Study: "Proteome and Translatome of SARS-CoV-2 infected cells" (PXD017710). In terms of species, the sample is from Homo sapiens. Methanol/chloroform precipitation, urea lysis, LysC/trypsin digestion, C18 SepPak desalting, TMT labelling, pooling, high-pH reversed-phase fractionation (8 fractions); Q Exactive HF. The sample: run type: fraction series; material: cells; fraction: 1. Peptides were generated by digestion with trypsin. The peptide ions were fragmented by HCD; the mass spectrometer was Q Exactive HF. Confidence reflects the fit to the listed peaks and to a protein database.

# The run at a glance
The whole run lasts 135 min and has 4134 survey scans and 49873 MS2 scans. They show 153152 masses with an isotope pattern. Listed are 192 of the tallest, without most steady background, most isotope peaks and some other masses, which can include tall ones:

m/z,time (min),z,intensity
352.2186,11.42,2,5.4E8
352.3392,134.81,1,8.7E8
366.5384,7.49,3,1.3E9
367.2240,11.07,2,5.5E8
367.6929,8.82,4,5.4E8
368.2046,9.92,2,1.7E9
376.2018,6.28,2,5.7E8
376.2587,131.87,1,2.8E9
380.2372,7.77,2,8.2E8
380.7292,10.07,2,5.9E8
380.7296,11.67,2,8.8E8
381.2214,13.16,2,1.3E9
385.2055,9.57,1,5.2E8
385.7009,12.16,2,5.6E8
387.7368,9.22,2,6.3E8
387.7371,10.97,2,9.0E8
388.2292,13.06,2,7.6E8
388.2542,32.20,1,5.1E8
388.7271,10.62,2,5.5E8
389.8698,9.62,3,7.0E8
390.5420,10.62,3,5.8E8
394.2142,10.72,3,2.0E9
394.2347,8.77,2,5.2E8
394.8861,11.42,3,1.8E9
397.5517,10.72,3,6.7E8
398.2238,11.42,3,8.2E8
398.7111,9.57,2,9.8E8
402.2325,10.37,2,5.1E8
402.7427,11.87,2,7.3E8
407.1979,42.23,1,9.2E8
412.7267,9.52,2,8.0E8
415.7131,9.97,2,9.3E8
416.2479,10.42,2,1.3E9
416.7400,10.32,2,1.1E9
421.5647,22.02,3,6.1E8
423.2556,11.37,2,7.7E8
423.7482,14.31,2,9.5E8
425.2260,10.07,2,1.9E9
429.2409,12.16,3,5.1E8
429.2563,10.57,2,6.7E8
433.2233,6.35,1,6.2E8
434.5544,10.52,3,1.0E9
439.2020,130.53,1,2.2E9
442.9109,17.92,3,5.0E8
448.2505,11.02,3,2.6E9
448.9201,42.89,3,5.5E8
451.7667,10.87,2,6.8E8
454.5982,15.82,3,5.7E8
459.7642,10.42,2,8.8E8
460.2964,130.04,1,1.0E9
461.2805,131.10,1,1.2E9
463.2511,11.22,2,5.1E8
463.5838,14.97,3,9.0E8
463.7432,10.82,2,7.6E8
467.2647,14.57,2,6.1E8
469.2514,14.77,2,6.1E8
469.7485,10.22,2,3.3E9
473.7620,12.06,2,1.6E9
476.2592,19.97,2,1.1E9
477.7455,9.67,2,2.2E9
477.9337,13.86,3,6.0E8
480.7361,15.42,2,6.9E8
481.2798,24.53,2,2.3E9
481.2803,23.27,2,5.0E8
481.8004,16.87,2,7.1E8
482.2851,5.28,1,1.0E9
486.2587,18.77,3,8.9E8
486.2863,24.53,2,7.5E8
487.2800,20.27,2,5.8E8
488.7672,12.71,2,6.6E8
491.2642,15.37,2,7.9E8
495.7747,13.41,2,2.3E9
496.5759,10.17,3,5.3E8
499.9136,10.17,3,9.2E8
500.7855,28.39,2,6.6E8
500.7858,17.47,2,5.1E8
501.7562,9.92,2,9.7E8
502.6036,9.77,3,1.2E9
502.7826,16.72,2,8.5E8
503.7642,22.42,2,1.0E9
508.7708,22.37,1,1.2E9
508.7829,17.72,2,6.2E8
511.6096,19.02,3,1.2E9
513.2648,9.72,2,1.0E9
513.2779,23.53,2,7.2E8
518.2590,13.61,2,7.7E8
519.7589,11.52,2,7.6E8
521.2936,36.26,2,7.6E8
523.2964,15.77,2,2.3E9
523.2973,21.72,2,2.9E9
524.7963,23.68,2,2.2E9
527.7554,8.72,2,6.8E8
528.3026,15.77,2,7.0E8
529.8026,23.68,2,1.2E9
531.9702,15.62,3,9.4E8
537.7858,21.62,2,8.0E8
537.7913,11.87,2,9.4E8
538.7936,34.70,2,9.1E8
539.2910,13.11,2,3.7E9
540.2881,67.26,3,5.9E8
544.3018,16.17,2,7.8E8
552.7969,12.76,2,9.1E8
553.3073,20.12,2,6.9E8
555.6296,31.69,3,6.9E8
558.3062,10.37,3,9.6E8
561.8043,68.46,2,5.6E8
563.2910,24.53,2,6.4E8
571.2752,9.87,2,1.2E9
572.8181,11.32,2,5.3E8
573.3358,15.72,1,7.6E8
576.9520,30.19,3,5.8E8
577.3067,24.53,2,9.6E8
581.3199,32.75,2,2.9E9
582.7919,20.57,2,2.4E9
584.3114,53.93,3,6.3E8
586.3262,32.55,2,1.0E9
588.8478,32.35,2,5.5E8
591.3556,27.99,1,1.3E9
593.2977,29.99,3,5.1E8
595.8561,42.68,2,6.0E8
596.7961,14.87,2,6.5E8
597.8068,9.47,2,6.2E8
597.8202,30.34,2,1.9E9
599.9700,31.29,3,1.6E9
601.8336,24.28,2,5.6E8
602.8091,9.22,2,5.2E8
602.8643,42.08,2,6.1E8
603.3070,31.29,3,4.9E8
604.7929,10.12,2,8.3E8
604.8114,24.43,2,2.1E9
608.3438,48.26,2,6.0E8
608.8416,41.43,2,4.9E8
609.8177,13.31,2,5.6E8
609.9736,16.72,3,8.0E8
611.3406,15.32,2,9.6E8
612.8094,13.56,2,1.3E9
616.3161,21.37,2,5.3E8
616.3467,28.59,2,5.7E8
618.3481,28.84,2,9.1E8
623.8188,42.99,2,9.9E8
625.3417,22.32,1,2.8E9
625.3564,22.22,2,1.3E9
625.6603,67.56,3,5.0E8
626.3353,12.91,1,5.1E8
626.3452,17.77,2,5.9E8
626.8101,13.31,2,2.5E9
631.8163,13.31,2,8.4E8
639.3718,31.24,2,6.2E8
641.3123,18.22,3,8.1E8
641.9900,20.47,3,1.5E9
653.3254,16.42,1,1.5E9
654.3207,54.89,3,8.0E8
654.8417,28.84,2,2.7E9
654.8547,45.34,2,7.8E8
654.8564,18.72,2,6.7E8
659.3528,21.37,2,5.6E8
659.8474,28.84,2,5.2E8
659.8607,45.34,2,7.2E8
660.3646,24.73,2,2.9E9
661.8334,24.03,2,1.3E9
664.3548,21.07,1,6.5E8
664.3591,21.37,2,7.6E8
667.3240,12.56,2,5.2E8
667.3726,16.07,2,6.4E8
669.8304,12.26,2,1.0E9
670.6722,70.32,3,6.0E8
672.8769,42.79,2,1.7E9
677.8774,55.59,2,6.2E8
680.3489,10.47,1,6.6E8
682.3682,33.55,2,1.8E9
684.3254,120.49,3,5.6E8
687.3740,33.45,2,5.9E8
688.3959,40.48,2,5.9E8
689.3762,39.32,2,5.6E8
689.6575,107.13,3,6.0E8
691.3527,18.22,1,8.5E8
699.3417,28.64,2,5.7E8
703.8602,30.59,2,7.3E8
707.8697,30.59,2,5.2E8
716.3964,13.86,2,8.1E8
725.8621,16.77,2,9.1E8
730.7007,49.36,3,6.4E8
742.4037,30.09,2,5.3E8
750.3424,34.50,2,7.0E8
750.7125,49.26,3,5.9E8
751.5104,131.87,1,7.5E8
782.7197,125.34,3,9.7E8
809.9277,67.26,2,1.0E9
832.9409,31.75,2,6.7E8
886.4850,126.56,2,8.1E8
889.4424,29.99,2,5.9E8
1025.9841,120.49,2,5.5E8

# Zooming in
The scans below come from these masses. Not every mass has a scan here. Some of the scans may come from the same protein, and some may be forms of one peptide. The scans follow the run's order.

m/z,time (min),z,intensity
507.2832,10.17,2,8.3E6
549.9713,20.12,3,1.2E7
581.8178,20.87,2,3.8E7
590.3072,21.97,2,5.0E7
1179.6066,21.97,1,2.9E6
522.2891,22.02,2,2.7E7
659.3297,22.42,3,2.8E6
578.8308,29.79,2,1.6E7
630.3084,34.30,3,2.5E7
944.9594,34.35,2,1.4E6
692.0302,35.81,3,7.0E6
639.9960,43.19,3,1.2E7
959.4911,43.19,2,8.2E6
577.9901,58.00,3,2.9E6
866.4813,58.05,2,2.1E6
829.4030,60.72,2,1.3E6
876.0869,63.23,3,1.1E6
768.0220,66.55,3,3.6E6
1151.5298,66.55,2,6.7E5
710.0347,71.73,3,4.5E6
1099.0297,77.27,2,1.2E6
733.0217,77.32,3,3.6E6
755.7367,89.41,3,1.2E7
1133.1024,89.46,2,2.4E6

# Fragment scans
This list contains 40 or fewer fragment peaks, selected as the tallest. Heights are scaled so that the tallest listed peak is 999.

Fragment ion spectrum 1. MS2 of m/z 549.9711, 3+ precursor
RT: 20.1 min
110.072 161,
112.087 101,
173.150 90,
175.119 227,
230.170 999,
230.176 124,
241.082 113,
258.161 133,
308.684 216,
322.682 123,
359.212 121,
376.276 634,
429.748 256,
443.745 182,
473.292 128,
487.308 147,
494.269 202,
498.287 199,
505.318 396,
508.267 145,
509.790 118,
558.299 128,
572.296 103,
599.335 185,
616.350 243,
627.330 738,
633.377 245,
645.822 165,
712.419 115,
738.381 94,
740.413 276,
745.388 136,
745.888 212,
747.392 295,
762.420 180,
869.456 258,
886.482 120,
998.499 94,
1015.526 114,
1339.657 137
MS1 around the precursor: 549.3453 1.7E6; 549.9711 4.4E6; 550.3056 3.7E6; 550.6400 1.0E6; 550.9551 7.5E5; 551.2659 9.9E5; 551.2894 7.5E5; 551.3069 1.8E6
Call: [TMT6plex]-ERELEEQEK[TMT6plex]
Confidence: almost certain
Protein: Ubiquitin carboxyl-terminal hydrolase 47 (USP47, Q96K76)
Identified fragments: 112.087 immonium R-NH3, 230.170 whole tag, 258.161 b2++, 322.682 b3++, 359.212 b1, 376.276 y1, 443.745 b5++, 487.308 y2-H2O, 498.287 b2-NH3, 505.318 y2, 508.267 b6++, 572.296 b7++, 627.330 b3-NH3, 633.377 y3, 740.413 b4-NH3, 745.388 y4-NH3, 762.420 y4, 869.456 b5-NH3, 886.482 b5, 998.499 b6-NH3, 1015.526 b6

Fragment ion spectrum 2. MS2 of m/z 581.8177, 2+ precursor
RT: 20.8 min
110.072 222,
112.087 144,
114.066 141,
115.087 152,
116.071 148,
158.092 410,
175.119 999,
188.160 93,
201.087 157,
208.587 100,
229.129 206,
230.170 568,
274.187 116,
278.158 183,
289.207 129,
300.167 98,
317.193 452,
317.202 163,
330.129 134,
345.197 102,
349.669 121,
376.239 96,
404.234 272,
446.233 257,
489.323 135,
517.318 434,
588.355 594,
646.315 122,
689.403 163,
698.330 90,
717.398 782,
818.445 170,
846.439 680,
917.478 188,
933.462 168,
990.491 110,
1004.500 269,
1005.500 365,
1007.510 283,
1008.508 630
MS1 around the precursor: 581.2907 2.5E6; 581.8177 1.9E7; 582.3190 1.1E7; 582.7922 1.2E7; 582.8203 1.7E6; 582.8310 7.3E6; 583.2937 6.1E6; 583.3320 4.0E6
Call: [TMT6plex]-SSLAEEAAR
Confidence: almost certain
Protein: Large ribosomal subunit protein uL4m (MRPL4, Q9BYD3)
Identified fragments: 112.087 immonium R-NH3, 158.092 y1-NH3, 175.119 y1, 201.087 internal AE, 229.129 y2-NH3, 230.170 whole tag, 289.207 a1, 300.167 y3-NH3, 317.193 y3, 317.202 b1, 330.129 internal AEE, 376.239 a2, 404.234 b2, 446.233 y4, 489.323 a3, 517.318 b3, 588.355 b4, 646.315 y6, 689.403 a5, 717.398 b5, 818.445 a6, 846.439 b6, 917.478 b7

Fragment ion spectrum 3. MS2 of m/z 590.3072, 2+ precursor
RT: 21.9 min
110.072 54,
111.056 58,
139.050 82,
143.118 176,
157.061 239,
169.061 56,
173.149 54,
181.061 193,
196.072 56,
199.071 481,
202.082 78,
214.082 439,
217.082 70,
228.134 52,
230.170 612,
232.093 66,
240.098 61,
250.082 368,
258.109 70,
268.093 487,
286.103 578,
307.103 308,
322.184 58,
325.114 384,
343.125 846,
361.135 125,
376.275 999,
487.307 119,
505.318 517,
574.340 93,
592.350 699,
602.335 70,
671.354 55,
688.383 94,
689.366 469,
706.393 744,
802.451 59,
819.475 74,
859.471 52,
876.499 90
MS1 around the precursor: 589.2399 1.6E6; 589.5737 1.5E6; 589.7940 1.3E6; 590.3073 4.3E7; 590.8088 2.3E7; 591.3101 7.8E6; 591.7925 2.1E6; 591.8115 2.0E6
Call: [Acetyl]-SSSGLNSEK[TMT6plex]
Confidence: almost certain
Protein: Bleomycin hydrolase (BLMH, Q13867)
Identified fragments: 199.071 b2-H2O, 202.082 internal NS, 214.082 internal SSG-H2O, 217.082 b2, 228.134 internal LN, 230.170 whole tag, 232.093 internal SSG, 286.103 b3-H2O, 343.125 b4-H2O, 361.135 b4, 376.275 y1, 487.307 y2-H2O, 505.318 y2, 574.340 y3-H2O, 592.350 y3, 688.383 y4-H2O, 689.366 y4-NH3, 706.393 y4, 802.451 y5-NH3, 819.475 y5, 859.471 y6-NH3, 876.499 y6

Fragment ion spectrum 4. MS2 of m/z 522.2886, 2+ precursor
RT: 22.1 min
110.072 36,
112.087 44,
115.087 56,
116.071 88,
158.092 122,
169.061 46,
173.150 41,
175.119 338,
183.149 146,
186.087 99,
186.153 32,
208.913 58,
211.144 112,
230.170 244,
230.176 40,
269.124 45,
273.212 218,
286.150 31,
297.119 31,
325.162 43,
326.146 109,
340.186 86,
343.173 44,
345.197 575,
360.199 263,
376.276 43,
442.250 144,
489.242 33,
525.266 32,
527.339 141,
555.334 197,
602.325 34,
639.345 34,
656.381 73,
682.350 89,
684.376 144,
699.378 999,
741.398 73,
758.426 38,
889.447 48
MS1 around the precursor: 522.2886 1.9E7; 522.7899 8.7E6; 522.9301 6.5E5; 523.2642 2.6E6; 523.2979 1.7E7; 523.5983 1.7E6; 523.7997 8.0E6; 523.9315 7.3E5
Call: [TMT6plex]-DPLEGQR
Confidence: almost certain
Protein: AH receptor-interacting protein (AIP, O00170)
Identified fragments: 112.087 immonium R-NH3, 158.092 y1-NH3, 175.119 y1, 183.149 internal PL-CO, 186.087 internal GQ, 211.144 internal PL, 230.170 whole tag, 286.150 y2-NH3, 340.186 internal PLE, 343.173 y3-NH3, 345.197 b1, 360.199 y3, 442.250 b2, 489.242 y4, 525.266 internal PLEGQ, 527.339 a3, 555.334 b3, 602.325 y5, 656.381 a4, 682.350 y6-NH3, 684.376 b4, 699.378 y6, 741.398 b5

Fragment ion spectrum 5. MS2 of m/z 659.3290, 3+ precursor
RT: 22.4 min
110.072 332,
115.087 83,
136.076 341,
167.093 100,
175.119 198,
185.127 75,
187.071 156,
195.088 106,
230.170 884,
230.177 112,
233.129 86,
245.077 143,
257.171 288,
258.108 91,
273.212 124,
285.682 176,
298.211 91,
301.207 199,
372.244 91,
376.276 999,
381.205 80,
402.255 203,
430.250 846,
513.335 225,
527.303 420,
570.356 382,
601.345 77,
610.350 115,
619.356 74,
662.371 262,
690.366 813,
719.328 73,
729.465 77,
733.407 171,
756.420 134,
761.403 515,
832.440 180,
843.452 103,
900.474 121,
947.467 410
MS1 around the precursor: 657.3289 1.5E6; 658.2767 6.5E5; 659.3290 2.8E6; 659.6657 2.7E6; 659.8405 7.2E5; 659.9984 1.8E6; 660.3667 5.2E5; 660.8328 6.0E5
Call: [TMT6plex]-AEPYAADEGSGEGHK[TMT6plex]
Confidence: almost certain
Protein: Ubiquitin carboxyl-terminal hydrolase 47 (USP47, Q96K76)
Identified fragments: 110.072 immonium H, 136.076 immonium Y, 167.093 internal GH-CO, 187.071 internal AD, 195.088 internal GH, 230.170 whole tag, 245.077 internal DE, 257.171 y2++, 258.108 internal AAD, 273.212 a1, 285.682 y3++, 301.207 b1, 376.276 y1, 402.255 a2, 430.250 b2, 513.335 y2, 527.303 b3, 570.356 y3, 662.371 a4, 690.366 b4, 733.407 a5, 756.420 y5, 761.403 b5, 832.440 b6, 843.452 y6, 900.474 y7, 947.467 b7

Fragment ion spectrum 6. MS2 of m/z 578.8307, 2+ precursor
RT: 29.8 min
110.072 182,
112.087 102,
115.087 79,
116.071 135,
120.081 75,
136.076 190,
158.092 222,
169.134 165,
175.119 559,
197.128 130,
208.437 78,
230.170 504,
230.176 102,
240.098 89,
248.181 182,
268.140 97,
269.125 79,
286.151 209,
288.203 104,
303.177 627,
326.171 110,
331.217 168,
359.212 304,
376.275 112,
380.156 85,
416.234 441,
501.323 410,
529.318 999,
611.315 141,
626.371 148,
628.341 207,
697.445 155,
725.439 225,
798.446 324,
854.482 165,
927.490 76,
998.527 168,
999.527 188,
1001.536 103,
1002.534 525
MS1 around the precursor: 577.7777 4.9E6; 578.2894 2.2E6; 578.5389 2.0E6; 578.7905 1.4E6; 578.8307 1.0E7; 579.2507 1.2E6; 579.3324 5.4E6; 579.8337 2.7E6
Call: [TMT6plex]-EGLPVEQR
Confidence: almost certain
Protein: Alpha-ketoglutarate-dependent dioxygenase FTO (FTO, Q9C0B1)
Identified fragments: 112.087 immonium R-NH3, 158.092 y1-NH3, 169.134 internal PV-CO, 175.119 y1, 197.128 internal PV, 230.170 whole tag, 286.151 y2-NH3, 303.177 y2, 326.171 internal PVE, 331.217 a1, 359.212 b1, 416.234 b2, 501.323 a3, 529.318 b3, 611.315 y5-NH3, 626.371 b4, 628.341 y5, 697.445 a5, 725.439 b5, 798.446 y7, 854.482 b6

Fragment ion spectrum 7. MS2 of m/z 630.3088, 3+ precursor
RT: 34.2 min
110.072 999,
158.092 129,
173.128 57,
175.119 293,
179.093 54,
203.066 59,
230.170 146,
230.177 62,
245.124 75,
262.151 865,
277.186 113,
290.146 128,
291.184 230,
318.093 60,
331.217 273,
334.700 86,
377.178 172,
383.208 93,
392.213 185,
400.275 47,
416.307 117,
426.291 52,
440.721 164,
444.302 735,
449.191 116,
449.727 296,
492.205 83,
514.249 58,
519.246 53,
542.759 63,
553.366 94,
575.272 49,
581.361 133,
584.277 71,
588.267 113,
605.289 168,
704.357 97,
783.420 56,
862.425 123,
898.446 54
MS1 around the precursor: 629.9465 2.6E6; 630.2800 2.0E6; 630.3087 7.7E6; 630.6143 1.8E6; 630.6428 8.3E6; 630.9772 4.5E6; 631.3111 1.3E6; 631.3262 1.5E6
Call: [TMT6plex]-TLHSDDEGTVLDDSR
Confidence: almost certain
Protein: AH receptor-interacting protein (AIP, O00170)
Identified fragments: 110.072 immonium H, 158.092 y1-NH3, 175.119 y1, 203.066 internal SD, 230.170 whole tag, 245.124 y2-NH3, 262.151 y2, 291.184 b3++, 318.093 internal SDD, 331.217 b1, 334.700 b4++, 377.178 y3, 383.208 b5-H2O++, 392.213 b5++, 416.307 a2, 426.291 b2-H2O, 440.721 b6-H2O++, 444.302 b2, 449.727 b6++, 492.205 y4, 514.249 b7++, 542.759 b8++, 553.366 a3, 581.361 b3, 584.277 b9-H2O++, 588.267 y5-NH3, 605.289 y5, 704.357 y6, 783.420 b5, 862.425 y8, 898.446 b6

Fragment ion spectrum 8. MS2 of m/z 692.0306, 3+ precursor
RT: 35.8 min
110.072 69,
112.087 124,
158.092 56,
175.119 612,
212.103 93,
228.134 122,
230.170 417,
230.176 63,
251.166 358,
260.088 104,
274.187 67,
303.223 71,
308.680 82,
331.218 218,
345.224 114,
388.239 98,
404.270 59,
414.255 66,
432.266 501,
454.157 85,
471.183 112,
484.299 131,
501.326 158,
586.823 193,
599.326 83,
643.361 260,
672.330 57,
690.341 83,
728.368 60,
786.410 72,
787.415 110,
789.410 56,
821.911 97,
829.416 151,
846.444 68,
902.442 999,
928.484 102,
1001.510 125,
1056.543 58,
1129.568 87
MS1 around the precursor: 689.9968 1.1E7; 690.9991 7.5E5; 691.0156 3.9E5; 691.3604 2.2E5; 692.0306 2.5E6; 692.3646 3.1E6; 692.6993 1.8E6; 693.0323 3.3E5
Call: [TMT6plex]-TTPNSGDVQVTEDAVRR
Confidence: highly likely
Protein: General transcription factor IIF subunit 1 (GTF2F1, P35269)
Identified fragments: 112.087 immonium R-NH3, 158.092 y1-NH3, 175.119 y1, 212.103 internal PN, 228.134 internal VQ, 230.170 whole tag, 251.166 y4++, 260.088 internal SGD, 303.223 a1, 308.680 y5++, 331.218 b1, 404.270 a2, 414.255 b2-H2O, 432.266 b2, 471.183 internal PNSGD, 484.299 y4-NH3, 501.326 y4, 586.823 y10++, 599.326 y5-NH3, 643.361 b4, 728.368 y6-NH3, 787.415 b6, 821.911 y15++, 829.416 y7-NH3, 846.444 y7, 902.442 b7, 928.484 y8-NH3, 1001.510 b8, 1056.543 y9-NH3, 1129.568 b9

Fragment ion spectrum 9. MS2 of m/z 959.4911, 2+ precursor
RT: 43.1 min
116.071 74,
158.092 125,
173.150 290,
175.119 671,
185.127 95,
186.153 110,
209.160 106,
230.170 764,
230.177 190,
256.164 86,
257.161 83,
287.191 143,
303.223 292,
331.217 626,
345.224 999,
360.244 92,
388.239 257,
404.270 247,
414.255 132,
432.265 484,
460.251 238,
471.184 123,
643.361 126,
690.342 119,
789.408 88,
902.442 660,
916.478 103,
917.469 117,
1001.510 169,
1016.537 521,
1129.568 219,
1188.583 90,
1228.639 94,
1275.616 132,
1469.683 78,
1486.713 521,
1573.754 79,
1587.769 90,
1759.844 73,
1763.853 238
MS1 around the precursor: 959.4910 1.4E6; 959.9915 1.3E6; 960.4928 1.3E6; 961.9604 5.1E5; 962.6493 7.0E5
Against scan 8, this peptide measures about 156.10 Da lighter. Shared peaks include that scan's b1, b2, b4, b7, b8, b9 and y1. Shifted by that mass: scan 8's y4 to 345.224 (y3 here), y7 to 690.342 (y6 here).
Call: [TMT6plex]-TTPNSGDVQVTEDAVR
Confidence: almost certain
Protein: General transcription factor IIF subunit 1 (GTF2F1, P35269)
Identified fragments: 158.092 y1-NH3, 175.119 y1, 230.170 whole tag, 257.161 y2-NH3, 303.223 a1, 331.217 b1, 345.224 y3, 404.270 a2, 414.255 b2-H2O, 432.265 b2, 460.251 y4, 471.184 internal PNSGD, 643.361 b4, 690.342 y6, 789.408 y7, 902.442 b7, 917.469 y8, 1001.510 b8, 1016.537 y9, 1129.568 b9, 1188.583 y11, 1228.639 b10, 1275.616 y12, 1469.683 y14-NH3, 1486.713 y14, 1573.754 b13, 1587.769 y15

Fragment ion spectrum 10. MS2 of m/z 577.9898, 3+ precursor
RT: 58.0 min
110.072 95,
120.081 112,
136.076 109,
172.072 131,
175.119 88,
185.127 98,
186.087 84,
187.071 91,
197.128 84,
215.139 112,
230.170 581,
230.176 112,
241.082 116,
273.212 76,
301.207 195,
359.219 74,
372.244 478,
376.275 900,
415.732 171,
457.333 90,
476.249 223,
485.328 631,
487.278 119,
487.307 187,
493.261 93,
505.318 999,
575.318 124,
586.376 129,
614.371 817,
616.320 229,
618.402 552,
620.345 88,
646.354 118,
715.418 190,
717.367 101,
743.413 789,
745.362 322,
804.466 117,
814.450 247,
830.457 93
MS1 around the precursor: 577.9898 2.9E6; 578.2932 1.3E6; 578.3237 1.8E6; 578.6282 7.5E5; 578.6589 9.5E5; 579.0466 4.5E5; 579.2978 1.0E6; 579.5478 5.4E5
Call: [TMT6plex]-AALEEANGEIEK[TMT6plex]
Confidence: almost certain
Protein: Mixed lineage kinase domain-like protein (MLKL, Q8NB16)
Identified fragments: 172.072 internal NG, 185.127 internal AL, 186.087 internal AN, 187.071 internal GE, 230.170 whole tag, 273.212 a1, 301.207 b1, 372.244 b2, 376.275 y1, 457.333 a3, 485.328 b3, 487.307 y2-H2O, 505.318 y2, 586.376 a4, 614.371 b4, 618.402 y3, 715.418 a5, 743.413 b5, 804.466 y5, 814.450 b6

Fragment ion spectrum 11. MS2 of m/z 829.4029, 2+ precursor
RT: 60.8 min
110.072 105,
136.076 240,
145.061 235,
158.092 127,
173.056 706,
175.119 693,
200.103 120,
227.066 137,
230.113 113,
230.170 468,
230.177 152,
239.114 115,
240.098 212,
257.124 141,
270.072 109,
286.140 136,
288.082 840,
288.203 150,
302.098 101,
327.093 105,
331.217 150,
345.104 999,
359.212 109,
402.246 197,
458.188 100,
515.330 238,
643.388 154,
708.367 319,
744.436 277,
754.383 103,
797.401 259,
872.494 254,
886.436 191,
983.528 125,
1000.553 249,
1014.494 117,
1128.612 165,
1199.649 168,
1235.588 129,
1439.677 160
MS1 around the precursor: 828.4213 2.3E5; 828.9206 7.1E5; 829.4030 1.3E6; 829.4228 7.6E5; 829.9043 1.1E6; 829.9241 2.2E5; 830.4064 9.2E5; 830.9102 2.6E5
Call: [TMT6plex]-EM[Oxidation]ESIDQYIER
Confidence: about even
Protein: Nucleolar and spindle-associated protein 1 (NUSAP1, Q9BXS6), if the peptide is right
Identified fragments: 136.076 immonium Y, 158.092 y1-NH3, 175.119 y1, 230.170 whole tag, 331.217 a1, 359.212 b1, 708.367 y5, 797.401 parent-CH4SO++, 886.436 b6-CH4SO, 1014.494 b7-CH4SO, 1235.588 y10-CH4SO

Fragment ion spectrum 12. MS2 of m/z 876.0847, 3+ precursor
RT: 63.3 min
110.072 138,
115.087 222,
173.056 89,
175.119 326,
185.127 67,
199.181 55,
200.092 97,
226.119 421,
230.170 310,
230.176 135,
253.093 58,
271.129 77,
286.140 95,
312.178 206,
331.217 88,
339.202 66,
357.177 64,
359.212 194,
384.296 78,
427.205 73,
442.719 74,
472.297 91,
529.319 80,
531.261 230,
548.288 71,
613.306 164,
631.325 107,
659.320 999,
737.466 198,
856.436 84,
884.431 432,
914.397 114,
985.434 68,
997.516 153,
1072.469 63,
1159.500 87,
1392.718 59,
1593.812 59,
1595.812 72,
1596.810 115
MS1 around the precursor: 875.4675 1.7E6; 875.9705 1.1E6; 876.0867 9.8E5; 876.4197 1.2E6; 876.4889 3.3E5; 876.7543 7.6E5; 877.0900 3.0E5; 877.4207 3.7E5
Call: [TMT6plex]-DGEQPQILLEDSSAGEDSVHDR
Confidence: almost certain
Protein: Ubiquitin carboxyl-terminal hydrolase 47 (USP47, Q96K76)
Identified fragments: 110.072 immonium H, 175.119 y1, 226.119 internal QP, 230.170 whole tag, 253.093 internal HD, 339.202 internal PQI, 427.205 y3, 531.261 b3, 613.306 y5, 631.325 a4, 659.320 b4, 856.436 a6, 884.431 b6, 914.397 y8, 985.434 y9, 997.516 b7, 1072.469 y10, 1159.500 y11

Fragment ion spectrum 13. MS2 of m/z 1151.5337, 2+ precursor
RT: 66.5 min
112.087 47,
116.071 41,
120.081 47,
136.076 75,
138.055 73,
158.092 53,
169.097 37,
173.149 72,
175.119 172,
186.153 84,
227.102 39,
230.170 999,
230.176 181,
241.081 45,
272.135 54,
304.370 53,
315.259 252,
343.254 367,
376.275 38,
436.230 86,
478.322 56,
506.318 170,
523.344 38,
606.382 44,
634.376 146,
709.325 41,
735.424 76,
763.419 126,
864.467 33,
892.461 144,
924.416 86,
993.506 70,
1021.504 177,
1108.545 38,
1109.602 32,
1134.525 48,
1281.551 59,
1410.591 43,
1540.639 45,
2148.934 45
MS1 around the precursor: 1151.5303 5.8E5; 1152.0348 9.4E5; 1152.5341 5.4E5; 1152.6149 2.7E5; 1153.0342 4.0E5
Call: [TMT6plex]-IYQEEEMPESGAGSEFNR
Confidence: almost certain
Protein: General transcription factor IIF subunit 1 (GTF2F1, P35269)
Identified fragments: 112.087 immonium R-NH3, 120.081 immonium F, 136.076 immonium Y, 158.092 y1-NH3, 175.119 y1, 227.102 internal PE, 230.170 whole tag, 272.135 y2-NH3, 315.259 a1, 343.254 b1, 436.230 y3, 478.322 a2, 506.318 b2, 606.382 a3, 634.376 b3, 709.325 y6, 735.424 a4, 763.419 b4, 864.467 a5, 892.461 b5, 924.416 y9, 993.506 a6, 1021.504 b6, 1134.525 b7-H2O, 1281.551 y12, 1410.591 y13

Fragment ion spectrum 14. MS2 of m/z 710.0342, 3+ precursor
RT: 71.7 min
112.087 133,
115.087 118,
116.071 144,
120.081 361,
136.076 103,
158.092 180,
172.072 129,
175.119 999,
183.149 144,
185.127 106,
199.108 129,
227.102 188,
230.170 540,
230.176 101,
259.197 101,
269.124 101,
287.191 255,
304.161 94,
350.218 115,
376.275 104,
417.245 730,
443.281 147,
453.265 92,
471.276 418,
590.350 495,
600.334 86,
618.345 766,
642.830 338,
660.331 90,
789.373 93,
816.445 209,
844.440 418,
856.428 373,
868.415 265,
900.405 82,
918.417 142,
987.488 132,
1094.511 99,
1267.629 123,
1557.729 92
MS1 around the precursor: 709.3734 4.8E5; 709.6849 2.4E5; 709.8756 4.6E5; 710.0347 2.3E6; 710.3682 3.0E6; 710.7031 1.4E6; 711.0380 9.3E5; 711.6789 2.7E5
Call: [TMT6plex]-GPSFPEPLREEQDLER
Confidence: almost certain
Protein: Uroporphyrinogen decarboxylase (UROD, P06132)
Identified fragments: 112.087 immonium R-NH3, 120.081 immonium F, 158.092 y1-NH3, 175.119 y1, 199.108 internal PE-CO, 227.102 internal PE, 230.170 whole tag, 259.197 a1, 287.191 b1, 304.161 y2, 417.245 y3, 443.281 a3, 453.265 b3-H2O, 471.276 b3, 590.350 a4, 600.334 b4-H2O, 618.345 b4, 642.830 y10++, 660.331 y5, 789.373 y6, 816.445 a6, 844.440 b6, 856.428 b13++, 900.405 y7-H2O, 918.417 y7, 1267.629 y10-NH3

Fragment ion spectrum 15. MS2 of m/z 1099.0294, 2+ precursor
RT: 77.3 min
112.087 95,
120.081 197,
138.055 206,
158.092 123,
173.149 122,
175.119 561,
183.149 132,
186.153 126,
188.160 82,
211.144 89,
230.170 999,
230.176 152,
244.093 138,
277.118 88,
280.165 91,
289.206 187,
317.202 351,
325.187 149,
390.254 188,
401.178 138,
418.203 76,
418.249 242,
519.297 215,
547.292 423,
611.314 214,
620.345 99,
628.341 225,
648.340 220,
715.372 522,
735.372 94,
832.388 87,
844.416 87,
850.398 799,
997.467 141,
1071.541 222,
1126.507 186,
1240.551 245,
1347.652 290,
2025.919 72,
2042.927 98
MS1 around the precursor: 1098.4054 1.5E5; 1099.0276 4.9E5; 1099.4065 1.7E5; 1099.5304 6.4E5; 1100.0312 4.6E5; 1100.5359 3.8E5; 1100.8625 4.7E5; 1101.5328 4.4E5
Call: [TMT6plex]-STETSDFENIESPLNER
Confidence: almost certain
Protein: Ubiquitin carboxyl-terminal hydrolase 47 (USP47, Q96K76)
Identified fragments: 112.087 immonium R-NH3, 120.081 immonium F, 158.092 y1-NH3, 175.119 y1, 183.149 internal PL-CO, 211.144 internal PL, 230.170 whole tag, 244.093 internal EN, 277.118 internal FE, 289.206 a1, 317.202 b1, 325.187 internal PLN, 390.254 a2, 401.178 y3-NH3, 418.203 y3, 418.249 b2, 519.297 a3, 547.292 b3, 611.314 y5-NH3, 620.345 a4, 628.341 y5, 648.340 b4, 715.372 y6, 735.372 b5, 832.388 b6-H2O, 844.416 y7, 850.398 b6, 997.467 b7, 1071.541 y9, 1126.507 b8, 1240.551 b9, 1347.652 y11

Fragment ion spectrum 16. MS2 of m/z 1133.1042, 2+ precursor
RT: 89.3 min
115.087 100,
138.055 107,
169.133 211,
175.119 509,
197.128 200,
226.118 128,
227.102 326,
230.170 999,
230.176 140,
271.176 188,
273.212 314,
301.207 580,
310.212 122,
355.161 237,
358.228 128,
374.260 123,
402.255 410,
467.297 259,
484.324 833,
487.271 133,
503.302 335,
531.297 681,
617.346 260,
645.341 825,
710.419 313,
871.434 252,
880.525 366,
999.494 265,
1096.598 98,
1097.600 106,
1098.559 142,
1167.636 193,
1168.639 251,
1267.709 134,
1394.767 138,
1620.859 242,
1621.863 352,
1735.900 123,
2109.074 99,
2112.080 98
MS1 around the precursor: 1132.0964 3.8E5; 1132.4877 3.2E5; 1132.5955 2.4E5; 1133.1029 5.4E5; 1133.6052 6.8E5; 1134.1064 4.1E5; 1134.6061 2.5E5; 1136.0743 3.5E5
Call: [TMT6plex]-ATENPEQVASEGLPEPVLR
Confidence: almost certain
Protein: Large ribosomal subunit protein uL4m (MRPL4, Q9BYD3)
Identified fragments: 169.133 internal PV-CO, 175.119 y1, 197.128 internal PV, 227.102 internal PE, 230.170 whole tag, 271.176 y2-NH3, 273.212 a1, 301.207 b1, 310.212 internal PVL, 355.161 internal PEQ, 374.260 a2, 402.255 b2, 467.297 y4-NH3, 484.324 y4, 503.302 a3, 531.297 b3, 617.346 a4, 645.341 b4, 710.419 y6, 871.434 b6, 880.525 y8, 999.494 b7, 1096.598 y10, 1097.600 y10 isotope, 1098.559 b8, 1167.636 y11, 1168.639 y11 isotope, 1394.767 y13, 1620.859 y15, 1621.863 y15 isotope

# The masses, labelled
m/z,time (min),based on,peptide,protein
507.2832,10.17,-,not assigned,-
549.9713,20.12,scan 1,[TMT6plex]-ERELEEQEK[TMT6plex],USP47
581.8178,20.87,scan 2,[TMT6plex]-SSLAEEAAR,MRPL4
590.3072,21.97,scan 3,[Acetyl]-SSSGLNSEK[TMT6plex],BLMH
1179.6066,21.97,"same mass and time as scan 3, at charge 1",[Acetyl]-SSSGLNSEK[TMT6plex],BLMH
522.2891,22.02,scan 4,[TMT6plex]-DPLEGQR,AIP
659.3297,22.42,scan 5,[TMT6plex]-AEPYAADEGSGEGHK[TMT6plex],USP47
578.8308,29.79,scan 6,[TMT6plex]-EGLPVEQR,FTO
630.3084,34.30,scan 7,[TMT6plex]-TLHSDDEGTVLDDSR,AIP
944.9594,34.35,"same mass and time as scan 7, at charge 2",[TMT6plex]-TLHSDDEGTVLDDSR,AIP
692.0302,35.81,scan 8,[TMT6plex]-TTPNSGDVQVTEDAVRR,GTF2F1
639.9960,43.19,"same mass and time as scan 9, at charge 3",[TMT6plex]-TTPNSGDVQVTEDAVR,GTF2F1
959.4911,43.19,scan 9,[TMT6plex]-TTPNSGDVQVTEDAVR,GTF2F1
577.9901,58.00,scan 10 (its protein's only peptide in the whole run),[TMT6plex]-AALEEANGEIEK[TMT6plex],MLKL (rests on one peptide)
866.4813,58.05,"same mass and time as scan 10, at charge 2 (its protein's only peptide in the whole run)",[TMT6plex]-AALEEANGEIEK[TMT6plex],MLKL (rests on one peptide)
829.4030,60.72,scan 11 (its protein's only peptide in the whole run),[TMT6plex]-EM[Oxidation]ESIDQYIER (only a guess),"NUSAP1, if the peptide is right (rests on one peptide)"
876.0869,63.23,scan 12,[TMT6plex]-DGEQPQILLEDSSAGEDSVHDR,USP47
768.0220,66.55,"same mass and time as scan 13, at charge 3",[TMT6plex]-IYQEEEMPESGAGSEFNR,GTF2F1
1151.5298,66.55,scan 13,[TMT6plex]-IYQEEEMPESGAGSEFNR,GTF2F1
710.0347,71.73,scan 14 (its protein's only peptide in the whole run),[TMT6plex]-GPSFPEPLREEQDLER,UROD (rests on one peptide)
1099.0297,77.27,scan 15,[TMT6plex]-STETSDFENIESPLNER,USP47
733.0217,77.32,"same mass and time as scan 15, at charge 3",[TMT6plex]-STETSDFENIESPLNER,USP47
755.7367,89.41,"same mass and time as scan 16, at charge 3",[TMT6plex]-ATENPEQVASEGLPEPVLR,MRPL4
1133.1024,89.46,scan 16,[TMT6plex]-ATENPEQVASEGLPEPVLR,MRPL4

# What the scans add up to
- Scans 1, 5, 12 and 15: 4 peptides of Ubiquitin carboxyl-terminal hydrolase 47 (USP47, Q96K76). These scans cover residues 131-152, 589-597, 899-915 and 1036-1050 of its 1375 residues.
- Scans 2 and 16: 2 peptides of Large ribosomal subunit protein uL4m (MRPL4, Q9BYD3). These scans cover residues 22-49 of its 311 residues.
- Scans 4 and 7: 2 peptides of AH receptor-interacting protein (AIP, O00170). These scans cover residues 40-54 and 113-119 of its 330 residues.
- Scans 8, 9 and 13: 3 peptides of General transcription factor IIF subunit 1 (GTF2F1, P35269). These scans cover residues 56-73 and 445-461 of its 517 residues.